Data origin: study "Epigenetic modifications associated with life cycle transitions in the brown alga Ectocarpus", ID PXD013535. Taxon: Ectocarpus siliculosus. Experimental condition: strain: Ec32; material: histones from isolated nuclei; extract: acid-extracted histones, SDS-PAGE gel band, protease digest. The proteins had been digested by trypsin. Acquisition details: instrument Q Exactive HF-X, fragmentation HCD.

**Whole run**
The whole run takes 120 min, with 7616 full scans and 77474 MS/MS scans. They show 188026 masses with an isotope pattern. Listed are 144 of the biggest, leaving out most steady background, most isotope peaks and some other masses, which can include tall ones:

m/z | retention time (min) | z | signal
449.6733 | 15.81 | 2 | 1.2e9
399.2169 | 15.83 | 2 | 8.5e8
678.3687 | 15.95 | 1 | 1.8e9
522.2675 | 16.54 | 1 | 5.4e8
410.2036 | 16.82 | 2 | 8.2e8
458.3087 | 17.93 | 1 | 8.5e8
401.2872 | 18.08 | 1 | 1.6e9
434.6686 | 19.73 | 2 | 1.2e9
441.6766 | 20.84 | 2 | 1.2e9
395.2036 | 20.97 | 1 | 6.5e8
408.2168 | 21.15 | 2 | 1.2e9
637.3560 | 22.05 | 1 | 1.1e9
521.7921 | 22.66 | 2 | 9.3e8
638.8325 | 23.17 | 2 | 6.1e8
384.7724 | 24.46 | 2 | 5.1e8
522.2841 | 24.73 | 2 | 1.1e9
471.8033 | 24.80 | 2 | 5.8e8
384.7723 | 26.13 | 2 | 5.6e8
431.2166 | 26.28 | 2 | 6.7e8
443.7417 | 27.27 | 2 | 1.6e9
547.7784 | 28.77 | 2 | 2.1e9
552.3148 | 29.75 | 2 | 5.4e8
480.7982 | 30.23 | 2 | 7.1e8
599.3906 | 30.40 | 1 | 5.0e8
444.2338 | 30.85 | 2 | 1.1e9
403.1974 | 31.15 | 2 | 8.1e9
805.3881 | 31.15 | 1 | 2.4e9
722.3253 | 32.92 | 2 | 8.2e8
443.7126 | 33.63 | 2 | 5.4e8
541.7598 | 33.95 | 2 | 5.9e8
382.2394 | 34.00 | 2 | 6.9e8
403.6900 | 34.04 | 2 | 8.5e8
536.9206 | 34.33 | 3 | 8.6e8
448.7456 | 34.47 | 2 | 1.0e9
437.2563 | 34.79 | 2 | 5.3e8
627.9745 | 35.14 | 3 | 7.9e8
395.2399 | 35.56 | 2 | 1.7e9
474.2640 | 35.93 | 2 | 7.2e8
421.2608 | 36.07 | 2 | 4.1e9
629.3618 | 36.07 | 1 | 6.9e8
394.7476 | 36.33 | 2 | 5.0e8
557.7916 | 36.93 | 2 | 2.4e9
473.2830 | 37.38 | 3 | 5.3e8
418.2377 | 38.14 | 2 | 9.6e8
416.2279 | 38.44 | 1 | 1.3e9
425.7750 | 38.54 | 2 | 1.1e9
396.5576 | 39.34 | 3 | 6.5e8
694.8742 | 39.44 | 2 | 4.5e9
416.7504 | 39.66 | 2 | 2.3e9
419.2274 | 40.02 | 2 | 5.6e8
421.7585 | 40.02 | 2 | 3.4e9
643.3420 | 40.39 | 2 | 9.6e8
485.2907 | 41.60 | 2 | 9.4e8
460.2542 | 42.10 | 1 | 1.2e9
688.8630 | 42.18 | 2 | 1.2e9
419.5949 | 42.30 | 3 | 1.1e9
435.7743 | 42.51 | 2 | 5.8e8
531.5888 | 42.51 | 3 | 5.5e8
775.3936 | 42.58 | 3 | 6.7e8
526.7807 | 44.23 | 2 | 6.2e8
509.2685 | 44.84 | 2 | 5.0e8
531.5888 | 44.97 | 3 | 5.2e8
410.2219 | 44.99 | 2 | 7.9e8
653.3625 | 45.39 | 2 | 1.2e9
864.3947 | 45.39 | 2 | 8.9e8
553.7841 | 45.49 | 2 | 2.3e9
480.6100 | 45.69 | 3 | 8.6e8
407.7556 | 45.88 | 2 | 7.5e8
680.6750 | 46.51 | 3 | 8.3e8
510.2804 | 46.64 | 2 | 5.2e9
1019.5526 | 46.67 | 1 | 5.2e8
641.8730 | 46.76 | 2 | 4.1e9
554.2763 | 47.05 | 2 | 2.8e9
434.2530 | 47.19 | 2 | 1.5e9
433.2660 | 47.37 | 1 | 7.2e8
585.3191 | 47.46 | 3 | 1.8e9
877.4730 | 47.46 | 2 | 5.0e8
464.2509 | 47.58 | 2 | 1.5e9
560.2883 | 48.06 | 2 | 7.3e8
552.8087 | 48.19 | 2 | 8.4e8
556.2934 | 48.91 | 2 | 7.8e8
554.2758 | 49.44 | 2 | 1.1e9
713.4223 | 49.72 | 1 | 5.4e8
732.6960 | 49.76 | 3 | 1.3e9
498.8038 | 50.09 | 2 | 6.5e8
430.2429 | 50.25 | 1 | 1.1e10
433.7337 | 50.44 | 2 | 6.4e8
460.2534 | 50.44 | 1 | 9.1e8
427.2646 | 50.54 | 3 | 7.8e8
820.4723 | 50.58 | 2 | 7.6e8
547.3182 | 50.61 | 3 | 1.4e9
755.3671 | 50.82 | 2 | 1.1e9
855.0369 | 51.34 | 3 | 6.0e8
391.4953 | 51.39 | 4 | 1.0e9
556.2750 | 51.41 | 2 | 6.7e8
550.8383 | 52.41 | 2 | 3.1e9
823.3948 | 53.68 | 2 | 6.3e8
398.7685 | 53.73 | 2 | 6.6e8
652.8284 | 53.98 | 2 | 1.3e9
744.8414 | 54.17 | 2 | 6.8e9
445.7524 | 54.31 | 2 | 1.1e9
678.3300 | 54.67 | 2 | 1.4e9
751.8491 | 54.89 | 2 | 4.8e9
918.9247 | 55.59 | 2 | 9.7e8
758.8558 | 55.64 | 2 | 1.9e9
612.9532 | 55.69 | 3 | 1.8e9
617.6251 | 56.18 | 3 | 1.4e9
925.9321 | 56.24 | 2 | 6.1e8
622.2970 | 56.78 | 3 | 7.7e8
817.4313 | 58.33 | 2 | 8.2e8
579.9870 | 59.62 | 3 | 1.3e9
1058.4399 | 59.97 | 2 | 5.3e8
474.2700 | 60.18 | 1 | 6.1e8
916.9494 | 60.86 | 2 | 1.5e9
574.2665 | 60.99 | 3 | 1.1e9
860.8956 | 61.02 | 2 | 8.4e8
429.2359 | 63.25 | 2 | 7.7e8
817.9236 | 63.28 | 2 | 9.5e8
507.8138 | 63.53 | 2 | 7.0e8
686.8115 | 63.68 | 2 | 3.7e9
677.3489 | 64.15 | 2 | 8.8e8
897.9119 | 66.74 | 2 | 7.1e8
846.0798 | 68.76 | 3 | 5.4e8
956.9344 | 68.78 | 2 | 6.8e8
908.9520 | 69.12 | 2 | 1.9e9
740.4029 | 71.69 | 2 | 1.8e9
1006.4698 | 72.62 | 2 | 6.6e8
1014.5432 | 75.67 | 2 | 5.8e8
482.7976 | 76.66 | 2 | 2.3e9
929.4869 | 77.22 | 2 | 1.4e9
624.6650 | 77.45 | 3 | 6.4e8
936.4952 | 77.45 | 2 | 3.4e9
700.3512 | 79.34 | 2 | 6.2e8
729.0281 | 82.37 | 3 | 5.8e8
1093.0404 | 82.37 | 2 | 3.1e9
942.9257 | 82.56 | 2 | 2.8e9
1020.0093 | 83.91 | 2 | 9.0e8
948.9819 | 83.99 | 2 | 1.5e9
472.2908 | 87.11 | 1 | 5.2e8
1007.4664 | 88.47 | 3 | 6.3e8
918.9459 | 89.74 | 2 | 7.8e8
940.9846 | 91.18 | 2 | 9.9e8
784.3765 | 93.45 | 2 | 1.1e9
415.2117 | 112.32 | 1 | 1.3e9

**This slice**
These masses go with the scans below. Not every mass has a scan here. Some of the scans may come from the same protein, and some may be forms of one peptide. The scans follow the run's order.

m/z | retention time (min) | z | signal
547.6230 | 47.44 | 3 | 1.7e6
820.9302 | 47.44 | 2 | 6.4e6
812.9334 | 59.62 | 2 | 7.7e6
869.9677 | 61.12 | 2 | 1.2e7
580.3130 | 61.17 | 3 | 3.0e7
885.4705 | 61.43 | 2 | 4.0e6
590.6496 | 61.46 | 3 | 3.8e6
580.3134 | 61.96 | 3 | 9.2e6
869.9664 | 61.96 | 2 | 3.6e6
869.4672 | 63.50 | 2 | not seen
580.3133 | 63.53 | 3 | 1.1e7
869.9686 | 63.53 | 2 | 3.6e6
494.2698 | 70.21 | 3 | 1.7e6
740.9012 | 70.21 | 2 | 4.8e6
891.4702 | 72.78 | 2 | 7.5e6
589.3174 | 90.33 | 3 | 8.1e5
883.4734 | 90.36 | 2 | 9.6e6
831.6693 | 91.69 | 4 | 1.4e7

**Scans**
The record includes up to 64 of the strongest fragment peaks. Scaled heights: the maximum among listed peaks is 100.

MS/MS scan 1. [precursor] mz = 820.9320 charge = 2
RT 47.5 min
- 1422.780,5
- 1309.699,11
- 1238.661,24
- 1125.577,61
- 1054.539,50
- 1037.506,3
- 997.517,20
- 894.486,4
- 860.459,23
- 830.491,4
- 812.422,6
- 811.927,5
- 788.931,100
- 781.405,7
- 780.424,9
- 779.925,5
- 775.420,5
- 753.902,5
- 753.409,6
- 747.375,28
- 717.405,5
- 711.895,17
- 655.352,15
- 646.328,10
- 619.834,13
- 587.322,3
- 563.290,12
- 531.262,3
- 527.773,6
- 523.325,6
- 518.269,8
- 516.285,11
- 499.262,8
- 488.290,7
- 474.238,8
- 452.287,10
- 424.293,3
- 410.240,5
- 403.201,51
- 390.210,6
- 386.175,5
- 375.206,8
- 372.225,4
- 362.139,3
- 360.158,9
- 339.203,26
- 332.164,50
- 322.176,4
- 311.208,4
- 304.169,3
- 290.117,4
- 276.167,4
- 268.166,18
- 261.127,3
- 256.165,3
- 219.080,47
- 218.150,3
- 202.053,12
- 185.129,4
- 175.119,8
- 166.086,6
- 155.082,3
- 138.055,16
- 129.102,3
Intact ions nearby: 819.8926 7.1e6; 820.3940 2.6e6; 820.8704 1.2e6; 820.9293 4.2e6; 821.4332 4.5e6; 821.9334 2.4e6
Labelled peaks: y1 +R = 175.119; y2 +T = 276.167; y3 +N = 390.210; y4 +Q = 518.269; y5 +Q = 646.328; y6 +T = 747.375; y7 +L = 860.459; y8 +H = 997.517; y8^2 = 499.262; y9 +G = 1054.539; y9^2 = 527.773; y10 +A = 1125.577; y10^2 = 563.290; y11 +I = 1238.661; y11^2 = 619.834; y12 +A = 1309.699; y12^2 = 655.352; y13 +L = 1422.780; y13^2 = 711.895; b2 +AM[Oxidation] = 219.080; b3 +L = 332.164; b4 +A = 403.201; b5 +I = 516.285; b6 +A = 587.322; b8 +GH = 781.405; b9 +L = 894.486; y9-17 = 1037.506; b2-64 = 155.082; b3-64 = 268.166; b4-64 = 339.203; b5-64 = 452.287; b6-64 = 523.325; b8-64 = 717.405; b9-64 = 830.491; a3 = 304.169; a4 = 375.206; a5 = 488.290; a8 = 753.409; p-64^2 = 788.931; p-18^2 = 811.927; p-17^2 = 812.422; int(LA) = 185.129; int(AIA) = 256.165; int(M[Oxidation]L) = 261.127
ID: AM[Oxidation]LAIAGHLTQQNTR
Est. probability: 99%
Next best: -

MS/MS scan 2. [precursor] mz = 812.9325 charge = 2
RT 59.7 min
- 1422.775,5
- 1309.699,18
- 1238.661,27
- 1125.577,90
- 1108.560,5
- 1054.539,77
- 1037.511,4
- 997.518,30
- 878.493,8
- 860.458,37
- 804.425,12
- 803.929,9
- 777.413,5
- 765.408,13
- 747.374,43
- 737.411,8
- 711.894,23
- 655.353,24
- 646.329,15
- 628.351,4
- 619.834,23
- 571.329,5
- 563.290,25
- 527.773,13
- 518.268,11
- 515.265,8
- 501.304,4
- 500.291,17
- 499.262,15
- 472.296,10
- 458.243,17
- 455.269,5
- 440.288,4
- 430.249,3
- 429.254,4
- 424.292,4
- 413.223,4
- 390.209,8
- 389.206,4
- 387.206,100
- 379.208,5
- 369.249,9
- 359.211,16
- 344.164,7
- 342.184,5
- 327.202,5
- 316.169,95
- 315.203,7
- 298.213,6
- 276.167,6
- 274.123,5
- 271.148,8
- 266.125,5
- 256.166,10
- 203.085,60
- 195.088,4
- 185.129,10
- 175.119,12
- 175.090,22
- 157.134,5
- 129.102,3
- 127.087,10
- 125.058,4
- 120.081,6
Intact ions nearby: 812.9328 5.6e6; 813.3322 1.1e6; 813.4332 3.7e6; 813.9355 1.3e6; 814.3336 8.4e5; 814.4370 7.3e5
Against scan 1, the neutral mass is about 16.00 Da lighter. Shared peaks include scan 1's y10, y10^2, y11, y11^2, y12, y12^2, y13 and y13^2. Shifted by that mass: scan 1's b2 to 203.085, b3 to 316.169, b4 to 387.206, b5 to 500.291, b6 to 571.329.
Labelled peaks: y1 +R = 175.119; y2 +T = 276.167; y3 +N = 390.209; y4 +Q = 518.268; y5 +Q = 646.329; y6 +T = 747.374; y7 +L = 860.458; y8 +H = 997.518; y8^2 = 499.262; y9 +G = 1054.539; y9^2 = 527.773; y10 +A = 1125.577; y10^2 = 563.290; y11 +I = 1238.661; y11^2 = 619.834; y12 +A = 1309.699; y12^2 = 655.353; y13 +L = 1422.775; y13^2 = 711.894; y14^2 +M = 777.413; b2 +AM = 203.085; b3 +L = 316.169; b4 +A = 387.206; b5 +I = 500.291; b6 +A = 571.329; b7 +G = 628.351; b8 +H = 765.408; b9 +L = 878.493; y9-17 = 1037.511; a2 = 175.090; a4 = 359.211; a5 = 472.296; a8 = 737.411; p-18^2 = 803.929; p-17^2 = 804.425; int(LA-28) = 157.134; int(LA) = 185.129; int(GH) = 195.088; int(AIA) = 256.166; int(AGH) = 266.125; int(LAI) = 298.213; int(LAIA) = 369.249; int(IAGH) = 379.208; int(MLAI) = 429.254
ID: AMLAIAGHLTQQNTR
Est. probability: 99%
Next best: -

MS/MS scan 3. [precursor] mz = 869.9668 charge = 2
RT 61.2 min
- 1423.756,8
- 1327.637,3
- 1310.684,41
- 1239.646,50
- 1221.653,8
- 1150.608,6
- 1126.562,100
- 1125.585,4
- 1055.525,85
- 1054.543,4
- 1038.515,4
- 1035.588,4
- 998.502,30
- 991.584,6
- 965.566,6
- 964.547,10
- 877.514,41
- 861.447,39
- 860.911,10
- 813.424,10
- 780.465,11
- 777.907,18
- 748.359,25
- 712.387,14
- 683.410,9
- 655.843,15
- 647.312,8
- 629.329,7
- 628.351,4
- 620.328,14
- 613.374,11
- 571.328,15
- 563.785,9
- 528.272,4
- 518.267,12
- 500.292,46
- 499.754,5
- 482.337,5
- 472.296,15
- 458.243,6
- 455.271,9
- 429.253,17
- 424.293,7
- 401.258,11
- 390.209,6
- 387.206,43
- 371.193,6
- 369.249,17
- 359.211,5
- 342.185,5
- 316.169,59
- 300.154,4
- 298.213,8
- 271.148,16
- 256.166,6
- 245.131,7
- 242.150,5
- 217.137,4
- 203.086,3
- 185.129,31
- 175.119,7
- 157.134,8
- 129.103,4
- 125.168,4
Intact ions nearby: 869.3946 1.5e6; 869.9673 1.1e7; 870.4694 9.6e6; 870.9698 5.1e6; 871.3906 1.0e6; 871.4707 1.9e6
Relative to scan 2, this peptide measures about 114.07 Da heavier. The peaks in common include that scan's y1, y3 and y4. Shifted by that mass, divided by the ion's charge: scan 2's y6 to 861.447 (y7 here), y10 to 1239.646 (y11 here), y10^2 to 620.328 (y11^2 here), y12 to 1423.756 (y13 here), y12^2 to 712.387 (y13^2 here).
Labelled peaks: y1 +R = 175.119; y3 +NT = 390.209; y4 +Q = 518.267; y5 +Q[Deamidated] = 647.312; y6 +T = 748.359; y7 +L = 861.447; y8 +H = 998.502; y8^2 = 499.754; y9 +G = 1055.525; y9^2 = 528.272; y10 +A = 1126.562; y10^2 = 563.785; y11 +I = 1239.646; y11^2 = 620.328; y12 +A = 1310.684; y12^2 = 655.843; y13 +L = 1423.756; y13^2 = 712.387; y14^2 +M = 777.907; y15^2 +A = 813.424; b2 +IA = 185.129; b3 +M = 316.169; b4 +L = 429.253; b5 +A = 500.292; b6 +I = 613.374; b10 = 991.584; a2 = 157.134; a4 = 401.258; a5 = 472.296; int(AM) = 203.086; int(ML-28) = 217.137; int(IAG) = 242.150; int(ML) = 245.131; int(AIA) = 256.166; int(LAI) = 298.213; int(LAIA) = 369.249; int(AMLA) = 387.206
ID: IAMLAIAGHLTQ[Deamidated]QNTR
Est. probability: 98%
Next best: -

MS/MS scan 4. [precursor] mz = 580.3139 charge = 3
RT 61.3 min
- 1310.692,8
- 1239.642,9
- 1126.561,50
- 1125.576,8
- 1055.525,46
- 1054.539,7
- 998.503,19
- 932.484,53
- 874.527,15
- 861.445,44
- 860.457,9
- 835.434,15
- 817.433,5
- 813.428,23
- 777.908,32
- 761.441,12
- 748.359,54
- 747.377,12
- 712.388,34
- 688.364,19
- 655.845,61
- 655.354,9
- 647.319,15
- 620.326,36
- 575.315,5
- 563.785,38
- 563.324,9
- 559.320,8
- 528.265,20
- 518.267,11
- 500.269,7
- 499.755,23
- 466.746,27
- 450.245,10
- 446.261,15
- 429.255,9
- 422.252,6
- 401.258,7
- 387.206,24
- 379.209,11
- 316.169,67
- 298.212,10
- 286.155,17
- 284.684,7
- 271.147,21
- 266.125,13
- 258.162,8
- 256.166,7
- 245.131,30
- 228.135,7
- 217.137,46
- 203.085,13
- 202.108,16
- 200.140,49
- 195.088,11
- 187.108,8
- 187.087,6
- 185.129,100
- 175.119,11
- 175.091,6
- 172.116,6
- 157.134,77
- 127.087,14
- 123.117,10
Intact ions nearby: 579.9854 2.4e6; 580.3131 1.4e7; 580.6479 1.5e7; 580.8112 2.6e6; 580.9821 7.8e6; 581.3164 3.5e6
Same neutral mass as scan 3, in a different charge state and at about the same time. The peaks in common include scan 3's y10^2, y11, y11^2, y12, y12^2, y13^2, y14^2 and y15^2.
Labelled peaks: y1 +R = 175.119; y4 +QNT = 518.267; y6 +TQ[Deamidated] = 748.359; y7 +L = 861.445; y8 +H = 998.503; y8^2 = 499.755; y9 +G = 1055.525; y9^2 = 528.265; y10 +A = 1126.561; y10^2 = 563.785; y11 +I = 1239.642; y11^2 = 620.326; y12 +A = 1310.692; y12^2 = 655.845; y13^2 +L = 712.388; y14^2 +M = 777.908; y15^2 +A = 813.428; b2 +IA = 185.129; b3 +M = 316.169; b4 +L = 429.255; a2 = 157.134; a4 = 401.258; int(AM-28) = 175.091; int(GH) = 195.088; int(AM) = 203.085; int(ML-28) = 217.137; int(ML) = 245.131; int(AIA) = 256.166; int(AGH) = 266.125; int(LAI) = 298.212; int(IAGH) = 379.209; int(AMLA) = 387.206
ID: IAMLAIAGHLTQ[Deamidated]QNTR
Est. probability: 90%
Next best: IAMLAIAGHLTQQ[Deamidated]NTR 5%
Same sequence; the site is what is uncertain.

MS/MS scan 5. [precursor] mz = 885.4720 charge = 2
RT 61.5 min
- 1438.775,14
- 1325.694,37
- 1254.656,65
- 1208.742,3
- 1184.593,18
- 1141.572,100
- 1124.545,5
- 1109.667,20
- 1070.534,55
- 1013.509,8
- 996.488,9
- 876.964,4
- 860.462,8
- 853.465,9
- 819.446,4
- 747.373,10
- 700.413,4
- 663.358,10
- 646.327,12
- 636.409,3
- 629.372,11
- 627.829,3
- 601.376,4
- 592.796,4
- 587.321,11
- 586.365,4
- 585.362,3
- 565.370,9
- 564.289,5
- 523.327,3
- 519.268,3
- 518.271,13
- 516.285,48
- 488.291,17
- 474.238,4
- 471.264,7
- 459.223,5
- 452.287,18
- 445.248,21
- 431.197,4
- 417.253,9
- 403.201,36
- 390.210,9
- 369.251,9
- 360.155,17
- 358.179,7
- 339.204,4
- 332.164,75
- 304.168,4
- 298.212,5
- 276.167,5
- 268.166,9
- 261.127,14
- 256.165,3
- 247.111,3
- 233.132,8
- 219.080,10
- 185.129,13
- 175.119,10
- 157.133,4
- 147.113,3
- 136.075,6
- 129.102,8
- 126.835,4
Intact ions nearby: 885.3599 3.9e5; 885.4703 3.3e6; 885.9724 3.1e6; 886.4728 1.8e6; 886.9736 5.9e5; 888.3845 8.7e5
Compared with scan 1, this peptide measures about 129.08 Da heavier. The peaks in common include scan 1's y1, y2, y3, y4, y5, y6 and y7. Shifted by that mass, divided by the ion's charge: that scan's y10 to 1254.656 (y11 here), y10^2 to 627.829 (y11^2 here), y12 to 1438.775 (y13 here).
Labelled peaks: y1 +R = 175.119; y2 +T = 276.167; y3 +N = 390.210; y4 +Q = 518.271; y5 +Q = 646.327; y6 +T = 747.373; y7 +L = 860.462; y8 +H[Oxidation] = 1013.509; y9 +G = 1070.534; y10 +A = 1141.572; y11 +I = 1254.656; y11^2 = 627.829; y12 +A = 1325.694; y13 +L = 1438.775; b2 +IA = 185.129; b3 +M[Oxidation] = 332.164; b4 +L = 445.248; b5 +A = 516.285; b6 +I = 629.372; b7 +A = 700.413; y8-17 = 996.488; y10-17 = 1124.545; b3-64 = 268.166; b5-64 = 452.287; b6-64 = 565.370; b7-64 = 636.409; a2 = 157.133; a3 = 304.168; a4 = 417.253; a5 = 488.291; a6 = 601.376; p-17^2 = 876.964; int(AM[Oxidation]) = 219.080; int(M[Oxidation]L-28) = 233.132; int(AIA) = 256.165; int(M[Oxidation]L) = 261.127; int(LAI) = 298.212; int(LAIA) = 369.251; int(AM[Oxidation]LA) = 403.201
ID: IAM[Oxidation]LAIAGH[Oxidation]LTQQNTR
Est. probability: 90%
Next best: -

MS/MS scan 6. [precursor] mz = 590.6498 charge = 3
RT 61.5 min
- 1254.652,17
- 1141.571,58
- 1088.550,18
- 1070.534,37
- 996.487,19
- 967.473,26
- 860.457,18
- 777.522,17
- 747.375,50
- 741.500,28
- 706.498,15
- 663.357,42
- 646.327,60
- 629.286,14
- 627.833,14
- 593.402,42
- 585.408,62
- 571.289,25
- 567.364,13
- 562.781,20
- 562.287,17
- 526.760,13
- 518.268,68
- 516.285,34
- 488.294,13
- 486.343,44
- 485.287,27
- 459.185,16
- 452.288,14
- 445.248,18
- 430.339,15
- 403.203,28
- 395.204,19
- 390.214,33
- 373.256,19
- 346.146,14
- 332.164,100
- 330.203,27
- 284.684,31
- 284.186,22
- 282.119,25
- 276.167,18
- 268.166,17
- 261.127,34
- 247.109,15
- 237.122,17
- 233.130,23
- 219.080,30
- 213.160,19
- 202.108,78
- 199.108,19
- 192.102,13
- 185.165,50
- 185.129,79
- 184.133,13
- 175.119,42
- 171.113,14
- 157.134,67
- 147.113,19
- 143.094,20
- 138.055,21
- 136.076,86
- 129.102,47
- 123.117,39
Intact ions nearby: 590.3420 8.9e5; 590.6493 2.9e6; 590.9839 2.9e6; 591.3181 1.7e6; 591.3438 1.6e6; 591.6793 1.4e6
Same neutral mass as scan 5, in a different charge state and at about the same time. The peaks in common include that scan's y4, y5, y6, y7, y9, y10, y11 and y11^2.
Labelled peaks: y1 +R = 175.119; y2 +T = 276.167; y3 +N = 390.214; y4 +Q = 518.268; y5 +Q = 646.327; y6 +T = 747.375; y7 +L = 860.457; y9 +GH[Oxidation] = 1070.534; y10 +A = 1141.571; y10^2 = 571.289; y11 +I = 1254.652; y11^2 = 627.833; b2 +IA = 185.129; b3 +M[Oxidation] = 332.164; b4 +L = 445.248; b5 +A = 516.285; y8-17 = 996.487; y9-18^2 = 526.760; y10-18^2 = 562.287; y10-17^2 = 562.781; b3-64 = 268.166; b5-64 = 452.288; a2 = 157.134; a5 = 488.294; int(AM[Oxidation]) = 219.080; int(M[Oxidation]L-28) = 233.130; int(M[Oxidation]L) = 261.127; int(AGH[Oxidation]) = 282.119; int(IAGH[Oxidation]) = 395.204; int(AM[Oxidation]LA) = 403.203
ID: IAM[Oxidation]LAIAGH[Oxidation]LTQQNTR
Est. probability: 75%
Next best: -

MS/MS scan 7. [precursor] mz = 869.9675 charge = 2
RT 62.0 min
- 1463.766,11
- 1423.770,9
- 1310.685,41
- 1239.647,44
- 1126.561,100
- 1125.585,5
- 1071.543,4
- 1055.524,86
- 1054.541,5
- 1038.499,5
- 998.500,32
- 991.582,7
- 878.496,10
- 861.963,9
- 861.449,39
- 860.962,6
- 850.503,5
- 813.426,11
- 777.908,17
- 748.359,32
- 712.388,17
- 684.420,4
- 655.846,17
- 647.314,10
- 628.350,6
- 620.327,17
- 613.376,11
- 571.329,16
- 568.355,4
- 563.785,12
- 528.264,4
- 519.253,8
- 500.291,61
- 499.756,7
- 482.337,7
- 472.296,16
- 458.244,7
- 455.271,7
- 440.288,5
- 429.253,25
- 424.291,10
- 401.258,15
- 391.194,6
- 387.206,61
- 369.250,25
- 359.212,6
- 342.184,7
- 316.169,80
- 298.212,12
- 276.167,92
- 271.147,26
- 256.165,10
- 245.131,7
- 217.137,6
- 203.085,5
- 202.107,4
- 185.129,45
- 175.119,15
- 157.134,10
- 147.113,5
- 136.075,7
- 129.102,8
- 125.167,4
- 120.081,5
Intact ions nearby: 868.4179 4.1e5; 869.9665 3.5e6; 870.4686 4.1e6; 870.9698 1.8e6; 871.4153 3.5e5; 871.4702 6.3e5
The same neutral mass as scan 4, in a different charge state. A modification may sit on another residue here, which would move the fragments between the two sites. Recurring here: that scan's y10^2, y11, y11^2, y12, y12^2, y13^2, y14^2 and y15^2.
Labelled peaks: y1 +R = 175.119; y2 +T = 276.167; y3 +N[Deamidated] = 391.194; y4 +Q = 519.253; y5 +Q = 647.314; y6 +T = 748.359; y7 +L = 861.449; y8 +H = 998.500; y8^2 = 499.756; y9 +G = 1055.524; y9^2 = 528.264; y10 +A = 1126.561; y10^2 = 563.785; y11 +I = 1239.647; y11^2 = 620.327; y12 +A = 1310.685; y12^2 = 655.846; y13 +L = 1423.770; y13^2 = 712.388; y14^2 +M = 777.908; y15^2 +A = 813.426; b2 +IA = 185.129; b3 +M = 316.169; b4 +L = 429.253; b5 +A = 500.291; b6 +I = 613.376; b9 +AGH = 878.496; b10 +L = 991.582; b14 = 1463.766; y9-17 = 1038.499; a2 = 157.134; a4 = 401.258; a5 = 472.296; a9 = 850.503; p-18^2 = 860.962; int(AM) = 203.085; int(ML-28) = 217.137; int(ML) = 245.131; int(AIA) = 256.165; int(LAI) = 298.212; int(LAIA) = 369.250; int(AMLA) = 387.206
ID: IAMLAIAGHLTQQN[Deamidated]TR
Est. probability: 99%
Next best: -

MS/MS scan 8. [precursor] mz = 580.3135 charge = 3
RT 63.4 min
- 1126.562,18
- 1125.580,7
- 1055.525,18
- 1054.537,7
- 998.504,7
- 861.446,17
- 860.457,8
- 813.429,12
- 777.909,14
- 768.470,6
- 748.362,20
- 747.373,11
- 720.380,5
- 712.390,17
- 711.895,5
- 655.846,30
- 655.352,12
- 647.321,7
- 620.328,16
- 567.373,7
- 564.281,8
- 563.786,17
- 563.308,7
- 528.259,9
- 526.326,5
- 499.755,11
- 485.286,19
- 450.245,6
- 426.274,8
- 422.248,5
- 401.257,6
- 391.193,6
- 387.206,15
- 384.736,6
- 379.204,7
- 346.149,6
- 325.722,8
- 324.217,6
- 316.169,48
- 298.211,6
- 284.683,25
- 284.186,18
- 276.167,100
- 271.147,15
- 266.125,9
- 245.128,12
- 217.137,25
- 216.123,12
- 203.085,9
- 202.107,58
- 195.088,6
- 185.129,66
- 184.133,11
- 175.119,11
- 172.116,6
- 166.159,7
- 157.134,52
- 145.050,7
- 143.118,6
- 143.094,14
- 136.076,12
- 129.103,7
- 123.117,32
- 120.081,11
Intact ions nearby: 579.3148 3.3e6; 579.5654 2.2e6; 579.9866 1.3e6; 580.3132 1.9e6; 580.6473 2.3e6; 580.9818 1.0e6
The same neutral mass as scan 3, in a different charge state, but 2 min later. A modification may sit on another residue here, which would move the fragments between the two sites. Shared peaks include scan 3's y9, y10, y10^2, y11^2, y12^2, y13^2, y14^2 and y15^2.
Labelled peaks: y1 +R = 175.119; y2 +T = 276.167; y3 +N[Deamidated] = 391.193; y5 +QQ = 647.321; y6 +T = 748.362; y7 +L = 861.446; y8 +H = 998.504; y8^2 = 499.755; y9 +G = 1055.525; y10 +A = 1126.562; y10^2 = 563.786; y11^2 +I = 620.328; y12^2 +A = 655.846; y13^2 +L = 712.390; y14^2 +M = 777.909; y15^2 +A = 813.429; b2 +IA = 185.129; b3 +M = 316.169; a2 = 157.134; int(GH) = 195.088; int(AM) = 203.085; int(AGH) = 266.125; int(AMLA) = 387.206
ID: IAMLAIAGHLTQQN[Deamidated]TR
Est. probability: 98%
Next best: -

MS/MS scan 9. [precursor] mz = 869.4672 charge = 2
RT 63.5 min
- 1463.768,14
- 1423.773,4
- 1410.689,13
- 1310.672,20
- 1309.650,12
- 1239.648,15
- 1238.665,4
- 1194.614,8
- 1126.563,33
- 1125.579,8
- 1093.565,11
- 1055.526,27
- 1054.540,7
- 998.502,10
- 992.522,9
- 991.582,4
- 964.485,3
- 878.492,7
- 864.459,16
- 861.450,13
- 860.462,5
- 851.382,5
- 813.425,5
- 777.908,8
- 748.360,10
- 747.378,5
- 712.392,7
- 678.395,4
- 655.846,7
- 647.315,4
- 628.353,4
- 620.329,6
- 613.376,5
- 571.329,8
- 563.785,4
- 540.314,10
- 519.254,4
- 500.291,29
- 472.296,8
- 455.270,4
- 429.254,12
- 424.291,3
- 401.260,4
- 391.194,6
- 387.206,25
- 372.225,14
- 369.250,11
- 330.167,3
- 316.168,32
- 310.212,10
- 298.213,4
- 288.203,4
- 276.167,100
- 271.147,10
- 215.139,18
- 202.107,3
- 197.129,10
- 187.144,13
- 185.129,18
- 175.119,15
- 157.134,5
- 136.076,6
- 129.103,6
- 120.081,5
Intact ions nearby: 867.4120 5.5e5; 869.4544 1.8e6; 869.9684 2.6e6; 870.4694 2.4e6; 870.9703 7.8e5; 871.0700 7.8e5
Against scan 8, this peptide measures about 1.00 Da lighter. Recurring here: scan 8's b2, b3, y1 and y2. Shifted by that mass: scan 8's y6 to 747.378, y7 to 860.462, y9 to 1054.540, y10 to 1125.579.
Labelled peaks: y1 +R = 175.119; y2 +T = 276.167; y6 = 747.378; y7 +L = 860.462; y9 +GH = 1054.540; y10 +A = 1125.579; y11 +I = 1238.665; b2 +IA = 185.129; b3 +M = 316.168; b4 +L = 429.254; b5 +A = 500.291; b6 +I = 613.376; b9 +AGH = 878.492; b10 +L = 991.582; a2 = 157.134; a4 = 401.260; a5 = 472.296; int(LAI) = 298.213; int(LAIA) = 369.250; int(AMLA) = 387.206
ID: IAMLAIAGHLTQQNTR
Est. probability: 90%
Next best: -

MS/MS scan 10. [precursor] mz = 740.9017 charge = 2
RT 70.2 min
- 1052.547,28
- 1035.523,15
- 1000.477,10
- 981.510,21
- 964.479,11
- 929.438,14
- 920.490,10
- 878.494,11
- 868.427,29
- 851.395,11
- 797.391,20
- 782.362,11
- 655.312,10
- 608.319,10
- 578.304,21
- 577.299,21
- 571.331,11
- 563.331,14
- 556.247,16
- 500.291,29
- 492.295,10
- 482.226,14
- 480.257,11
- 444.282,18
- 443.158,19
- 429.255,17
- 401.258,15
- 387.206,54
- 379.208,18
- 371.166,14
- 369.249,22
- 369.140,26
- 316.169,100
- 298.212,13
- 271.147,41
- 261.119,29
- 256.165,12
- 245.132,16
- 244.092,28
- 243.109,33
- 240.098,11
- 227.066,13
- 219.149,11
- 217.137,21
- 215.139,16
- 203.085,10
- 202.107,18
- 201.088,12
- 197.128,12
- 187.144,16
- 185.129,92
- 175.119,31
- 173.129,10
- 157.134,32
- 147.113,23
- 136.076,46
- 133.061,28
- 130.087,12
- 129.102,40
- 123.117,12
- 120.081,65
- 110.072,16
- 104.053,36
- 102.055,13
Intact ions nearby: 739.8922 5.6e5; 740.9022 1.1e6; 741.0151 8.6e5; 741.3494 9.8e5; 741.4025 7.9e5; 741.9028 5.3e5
Compared with scan 9, the neutral mass is about 257.13 Da lighter. The peaks in common include scan 9's b2, b3, b4, b5 and b9. Moved by the same mass: scan 9's y9 to 797.391 (y7 here).
Labelled peaks: y1 +N = 133.061; y2 +Q = 261.119; y7 = 797.391; y8 +A = 868.427; y9 +I = 981.510; y10 +A = 1052.547; b2 +IA = 185.129; b3 +M = 316.169; b4 +L = 429.255; b5 +A = 500.291; b9 = 878.494; y2-18 = 243.109; y2-17 = 244.092; y3-18 = 371.166; y8-17 = 851.395; y9-17 = 964.479; y10-17 = 1035.523; a2 = 157.134; a4 = 401.258; int(AIA) = 256.165; int(LAI) = 298.212; int(LAIA) = 369.249; int(IAGH) = 379.208; int(AMLA) = 387.206; int(HLTQ) = 480.257; immonium M = 104.053; immonium H = 110.072
ID: IAMLAIAGHLTQQN
Est. probability: 99%
Next best: -

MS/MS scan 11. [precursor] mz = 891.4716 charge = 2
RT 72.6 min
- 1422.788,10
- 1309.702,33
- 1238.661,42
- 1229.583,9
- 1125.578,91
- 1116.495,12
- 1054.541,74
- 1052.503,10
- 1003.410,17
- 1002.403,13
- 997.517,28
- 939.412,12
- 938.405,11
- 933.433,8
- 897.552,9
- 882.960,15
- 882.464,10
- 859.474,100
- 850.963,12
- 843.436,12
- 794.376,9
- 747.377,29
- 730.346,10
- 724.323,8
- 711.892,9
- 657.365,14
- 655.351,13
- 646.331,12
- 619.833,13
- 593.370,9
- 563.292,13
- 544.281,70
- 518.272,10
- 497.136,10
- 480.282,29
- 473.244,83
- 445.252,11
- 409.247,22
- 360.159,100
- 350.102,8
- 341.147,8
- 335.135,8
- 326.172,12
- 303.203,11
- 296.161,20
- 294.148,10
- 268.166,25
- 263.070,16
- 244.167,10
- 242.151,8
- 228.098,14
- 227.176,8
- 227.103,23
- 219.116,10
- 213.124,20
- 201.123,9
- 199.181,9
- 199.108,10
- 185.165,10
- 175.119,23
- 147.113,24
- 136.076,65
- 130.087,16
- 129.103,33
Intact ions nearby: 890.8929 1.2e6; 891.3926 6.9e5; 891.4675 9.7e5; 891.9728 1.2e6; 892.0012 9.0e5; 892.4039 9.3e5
Compared with scan 5, the neutral mass is about 12.00 Da heavier. Recurring here: scan 5's y1, y4, y5 and y6.
Labelled peaks: y1 +R = 175.119; y4 +QNT = 518.272; y5 +Q = 646.331; y6 +T = 747.377; y8 +HL = 997.517; y9 +G = 1054.541; y10 +A = 1125.578; y10^2 = 563.292; y11 +I = 1238.661; y11^2 = 619.833; y12 +A = 1309.702; y12^2 = 655.351; y13 +L = 1422.788; y13^2 = 711.892; b2 +[Formyl]-IA = 213.124; b3 +M[Oxidation] = 360.159; b4 +L = 473.244; b5 +A = 544.281; b6 +I = 657.365; y6-17 = 730.346; y7-17 = 843.436; b3-64 = 296.161; b4-64 = 409.247; b5-64 = 480.282; b6-64 = 593.370; a4 = 445.252; p-64^2 = 859.474; p-18^2 = 882.464; p-17^2 = 882.960; int(IAG) = 242.151
ID: [Formyl]-IAM[Oxidation]LAIAGHLTQQNTR
Est. probability: 90%
Next best: -

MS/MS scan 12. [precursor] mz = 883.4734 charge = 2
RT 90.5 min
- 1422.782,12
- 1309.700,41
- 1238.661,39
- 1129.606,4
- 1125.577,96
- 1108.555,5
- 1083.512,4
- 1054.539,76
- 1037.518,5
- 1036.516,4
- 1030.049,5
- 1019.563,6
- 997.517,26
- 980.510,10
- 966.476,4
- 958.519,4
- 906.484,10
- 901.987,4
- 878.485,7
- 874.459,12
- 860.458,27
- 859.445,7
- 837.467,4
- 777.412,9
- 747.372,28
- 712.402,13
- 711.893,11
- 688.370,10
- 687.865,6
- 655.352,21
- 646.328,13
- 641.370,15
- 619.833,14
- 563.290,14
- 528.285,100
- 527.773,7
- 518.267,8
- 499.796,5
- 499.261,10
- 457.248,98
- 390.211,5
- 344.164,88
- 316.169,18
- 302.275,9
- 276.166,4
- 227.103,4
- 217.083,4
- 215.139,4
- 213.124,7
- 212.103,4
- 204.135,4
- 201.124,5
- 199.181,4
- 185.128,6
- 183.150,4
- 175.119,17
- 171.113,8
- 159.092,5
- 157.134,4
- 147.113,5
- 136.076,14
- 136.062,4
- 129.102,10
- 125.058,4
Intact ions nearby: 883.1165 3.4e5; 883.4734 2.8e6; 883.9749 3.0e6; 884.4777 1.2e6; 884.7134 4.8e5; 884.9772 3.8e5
Compared with scan 11, the neutral mass is about 16.00 Da lighter. Recurring here: that scan's y10, y10^2, y11, y11^2, y12, y12^2, y13 and y13^2. Shifted by that mass: that scan's b3 to 344.164, b4 to 457.248, b5 to 528.285, b6 to 641.370.
Labelled peaks: y1 +R = 175.119; y2 +T = 276.166; y3 +N = 390.211; y4 +Q = 518.267; y5 +Q = 646.328; y6 +T = 747.372; y7 +L = 860.458; y8 +H = 997.517; y8^2 = 499.261; y9 +G = 1054.539; y9^2 = 527.773; y10 +A = 1125.577; y10^2 = 563.290; y11 +I = 1238.661; y11^2 = 619.833; y12 +A = 1309.700; y12^2 = 655.352; y13 +L = 1422.782; y13^2 = 711.893; y14^2 +M = 777.412; b2 +[Formyl]-IA = 213.124; b3 +M = 344.164; b4 +L = 457.248; b5 +A = 528.285; b6 +I = 641.370; b7 +A = 712.402; b9 +GH = 906.484; b10 +L = 1019.563; y9-17 = 1037.518; y10-17 = 1108.555; a2 = 185.128; a3 = 316.169; p-18^2 = 874.459; int(LT) = 215.139
ID: [Formyl]-IAMLAIAGHLTQQNTR
Est. probability: 90%
Next best: -

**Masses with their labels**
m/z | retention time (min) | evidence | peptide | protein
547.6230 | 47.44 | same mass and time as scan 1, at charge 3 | AM[Oxidation]LAIAGHLTQQNTR | LHCP48
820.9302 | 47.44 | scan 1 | AM[Oxidation]LAIAGHLTQQNTR | LHCP48
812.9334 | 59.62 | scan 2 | AMLAIAGHLTQQNTR | LHCP48
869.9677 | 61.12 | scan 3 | IAMLAIAGHLTQ[Deamidated]QNTR | LHCP48
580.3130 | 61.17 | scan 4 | IAMLAIAGHLTQ[Deamidated]QNTR (site uncertain) | LHCP48
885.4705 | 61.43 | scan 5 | IAM[Oxidation]LAIAGH[Oxidation]LTQQNTR | LHCP48
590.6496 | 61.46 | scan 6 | IAM[Oxidation]LAIAGH[Oxidation]LTQQNTR (uncertain) | LHCP48, if the peptide is right
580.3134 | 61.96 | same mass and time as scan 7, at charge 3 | IAMLAIAGHLTQQN[Deamidated]TR | LHCP48
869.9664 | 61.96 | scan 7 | IAMLAIAGHLTQQN[Deamidated]TR | LHCP48
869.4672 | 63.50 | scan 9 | IAMLAIAGHLTQQNTR | LHCP48
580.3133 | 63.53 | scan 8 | IAMLAIAGHLTQQN[Deamidated]TR | LHCP48
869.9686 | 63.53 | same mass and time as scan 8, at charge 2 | IAMLAIAGHLTQQN[Deamidated]TR | LHCP48
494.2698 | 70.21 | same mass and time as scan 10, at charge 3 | IAMLAIAGHLTQQN | LHCP48
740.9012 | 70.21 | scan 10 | IAMLAIAGHLTQQN | LHCP48
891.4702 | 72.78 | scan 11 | [Formyl]-IAM[Oxidation]LAIAGHLTQQNTR | LHCP48
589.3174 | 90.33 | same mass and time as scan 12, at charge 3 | [Formyl]-IAMLAIAGHLTQQNTR | LHCP48
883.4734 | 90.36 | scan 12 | [Formyl]-IAMLAIAGHLTQQNTR | LHCP48
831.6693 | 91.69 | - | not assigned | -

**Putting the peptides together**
- Scans 1, 2, 3, 4, 5, 7, 8, 9, 10, 11 and 12: 3 peptides of Light harvesting complex protein (LHCP48, D8LNK6). These scans cover residues 82-97 of its 377 residues. Scan 6 may belong here too.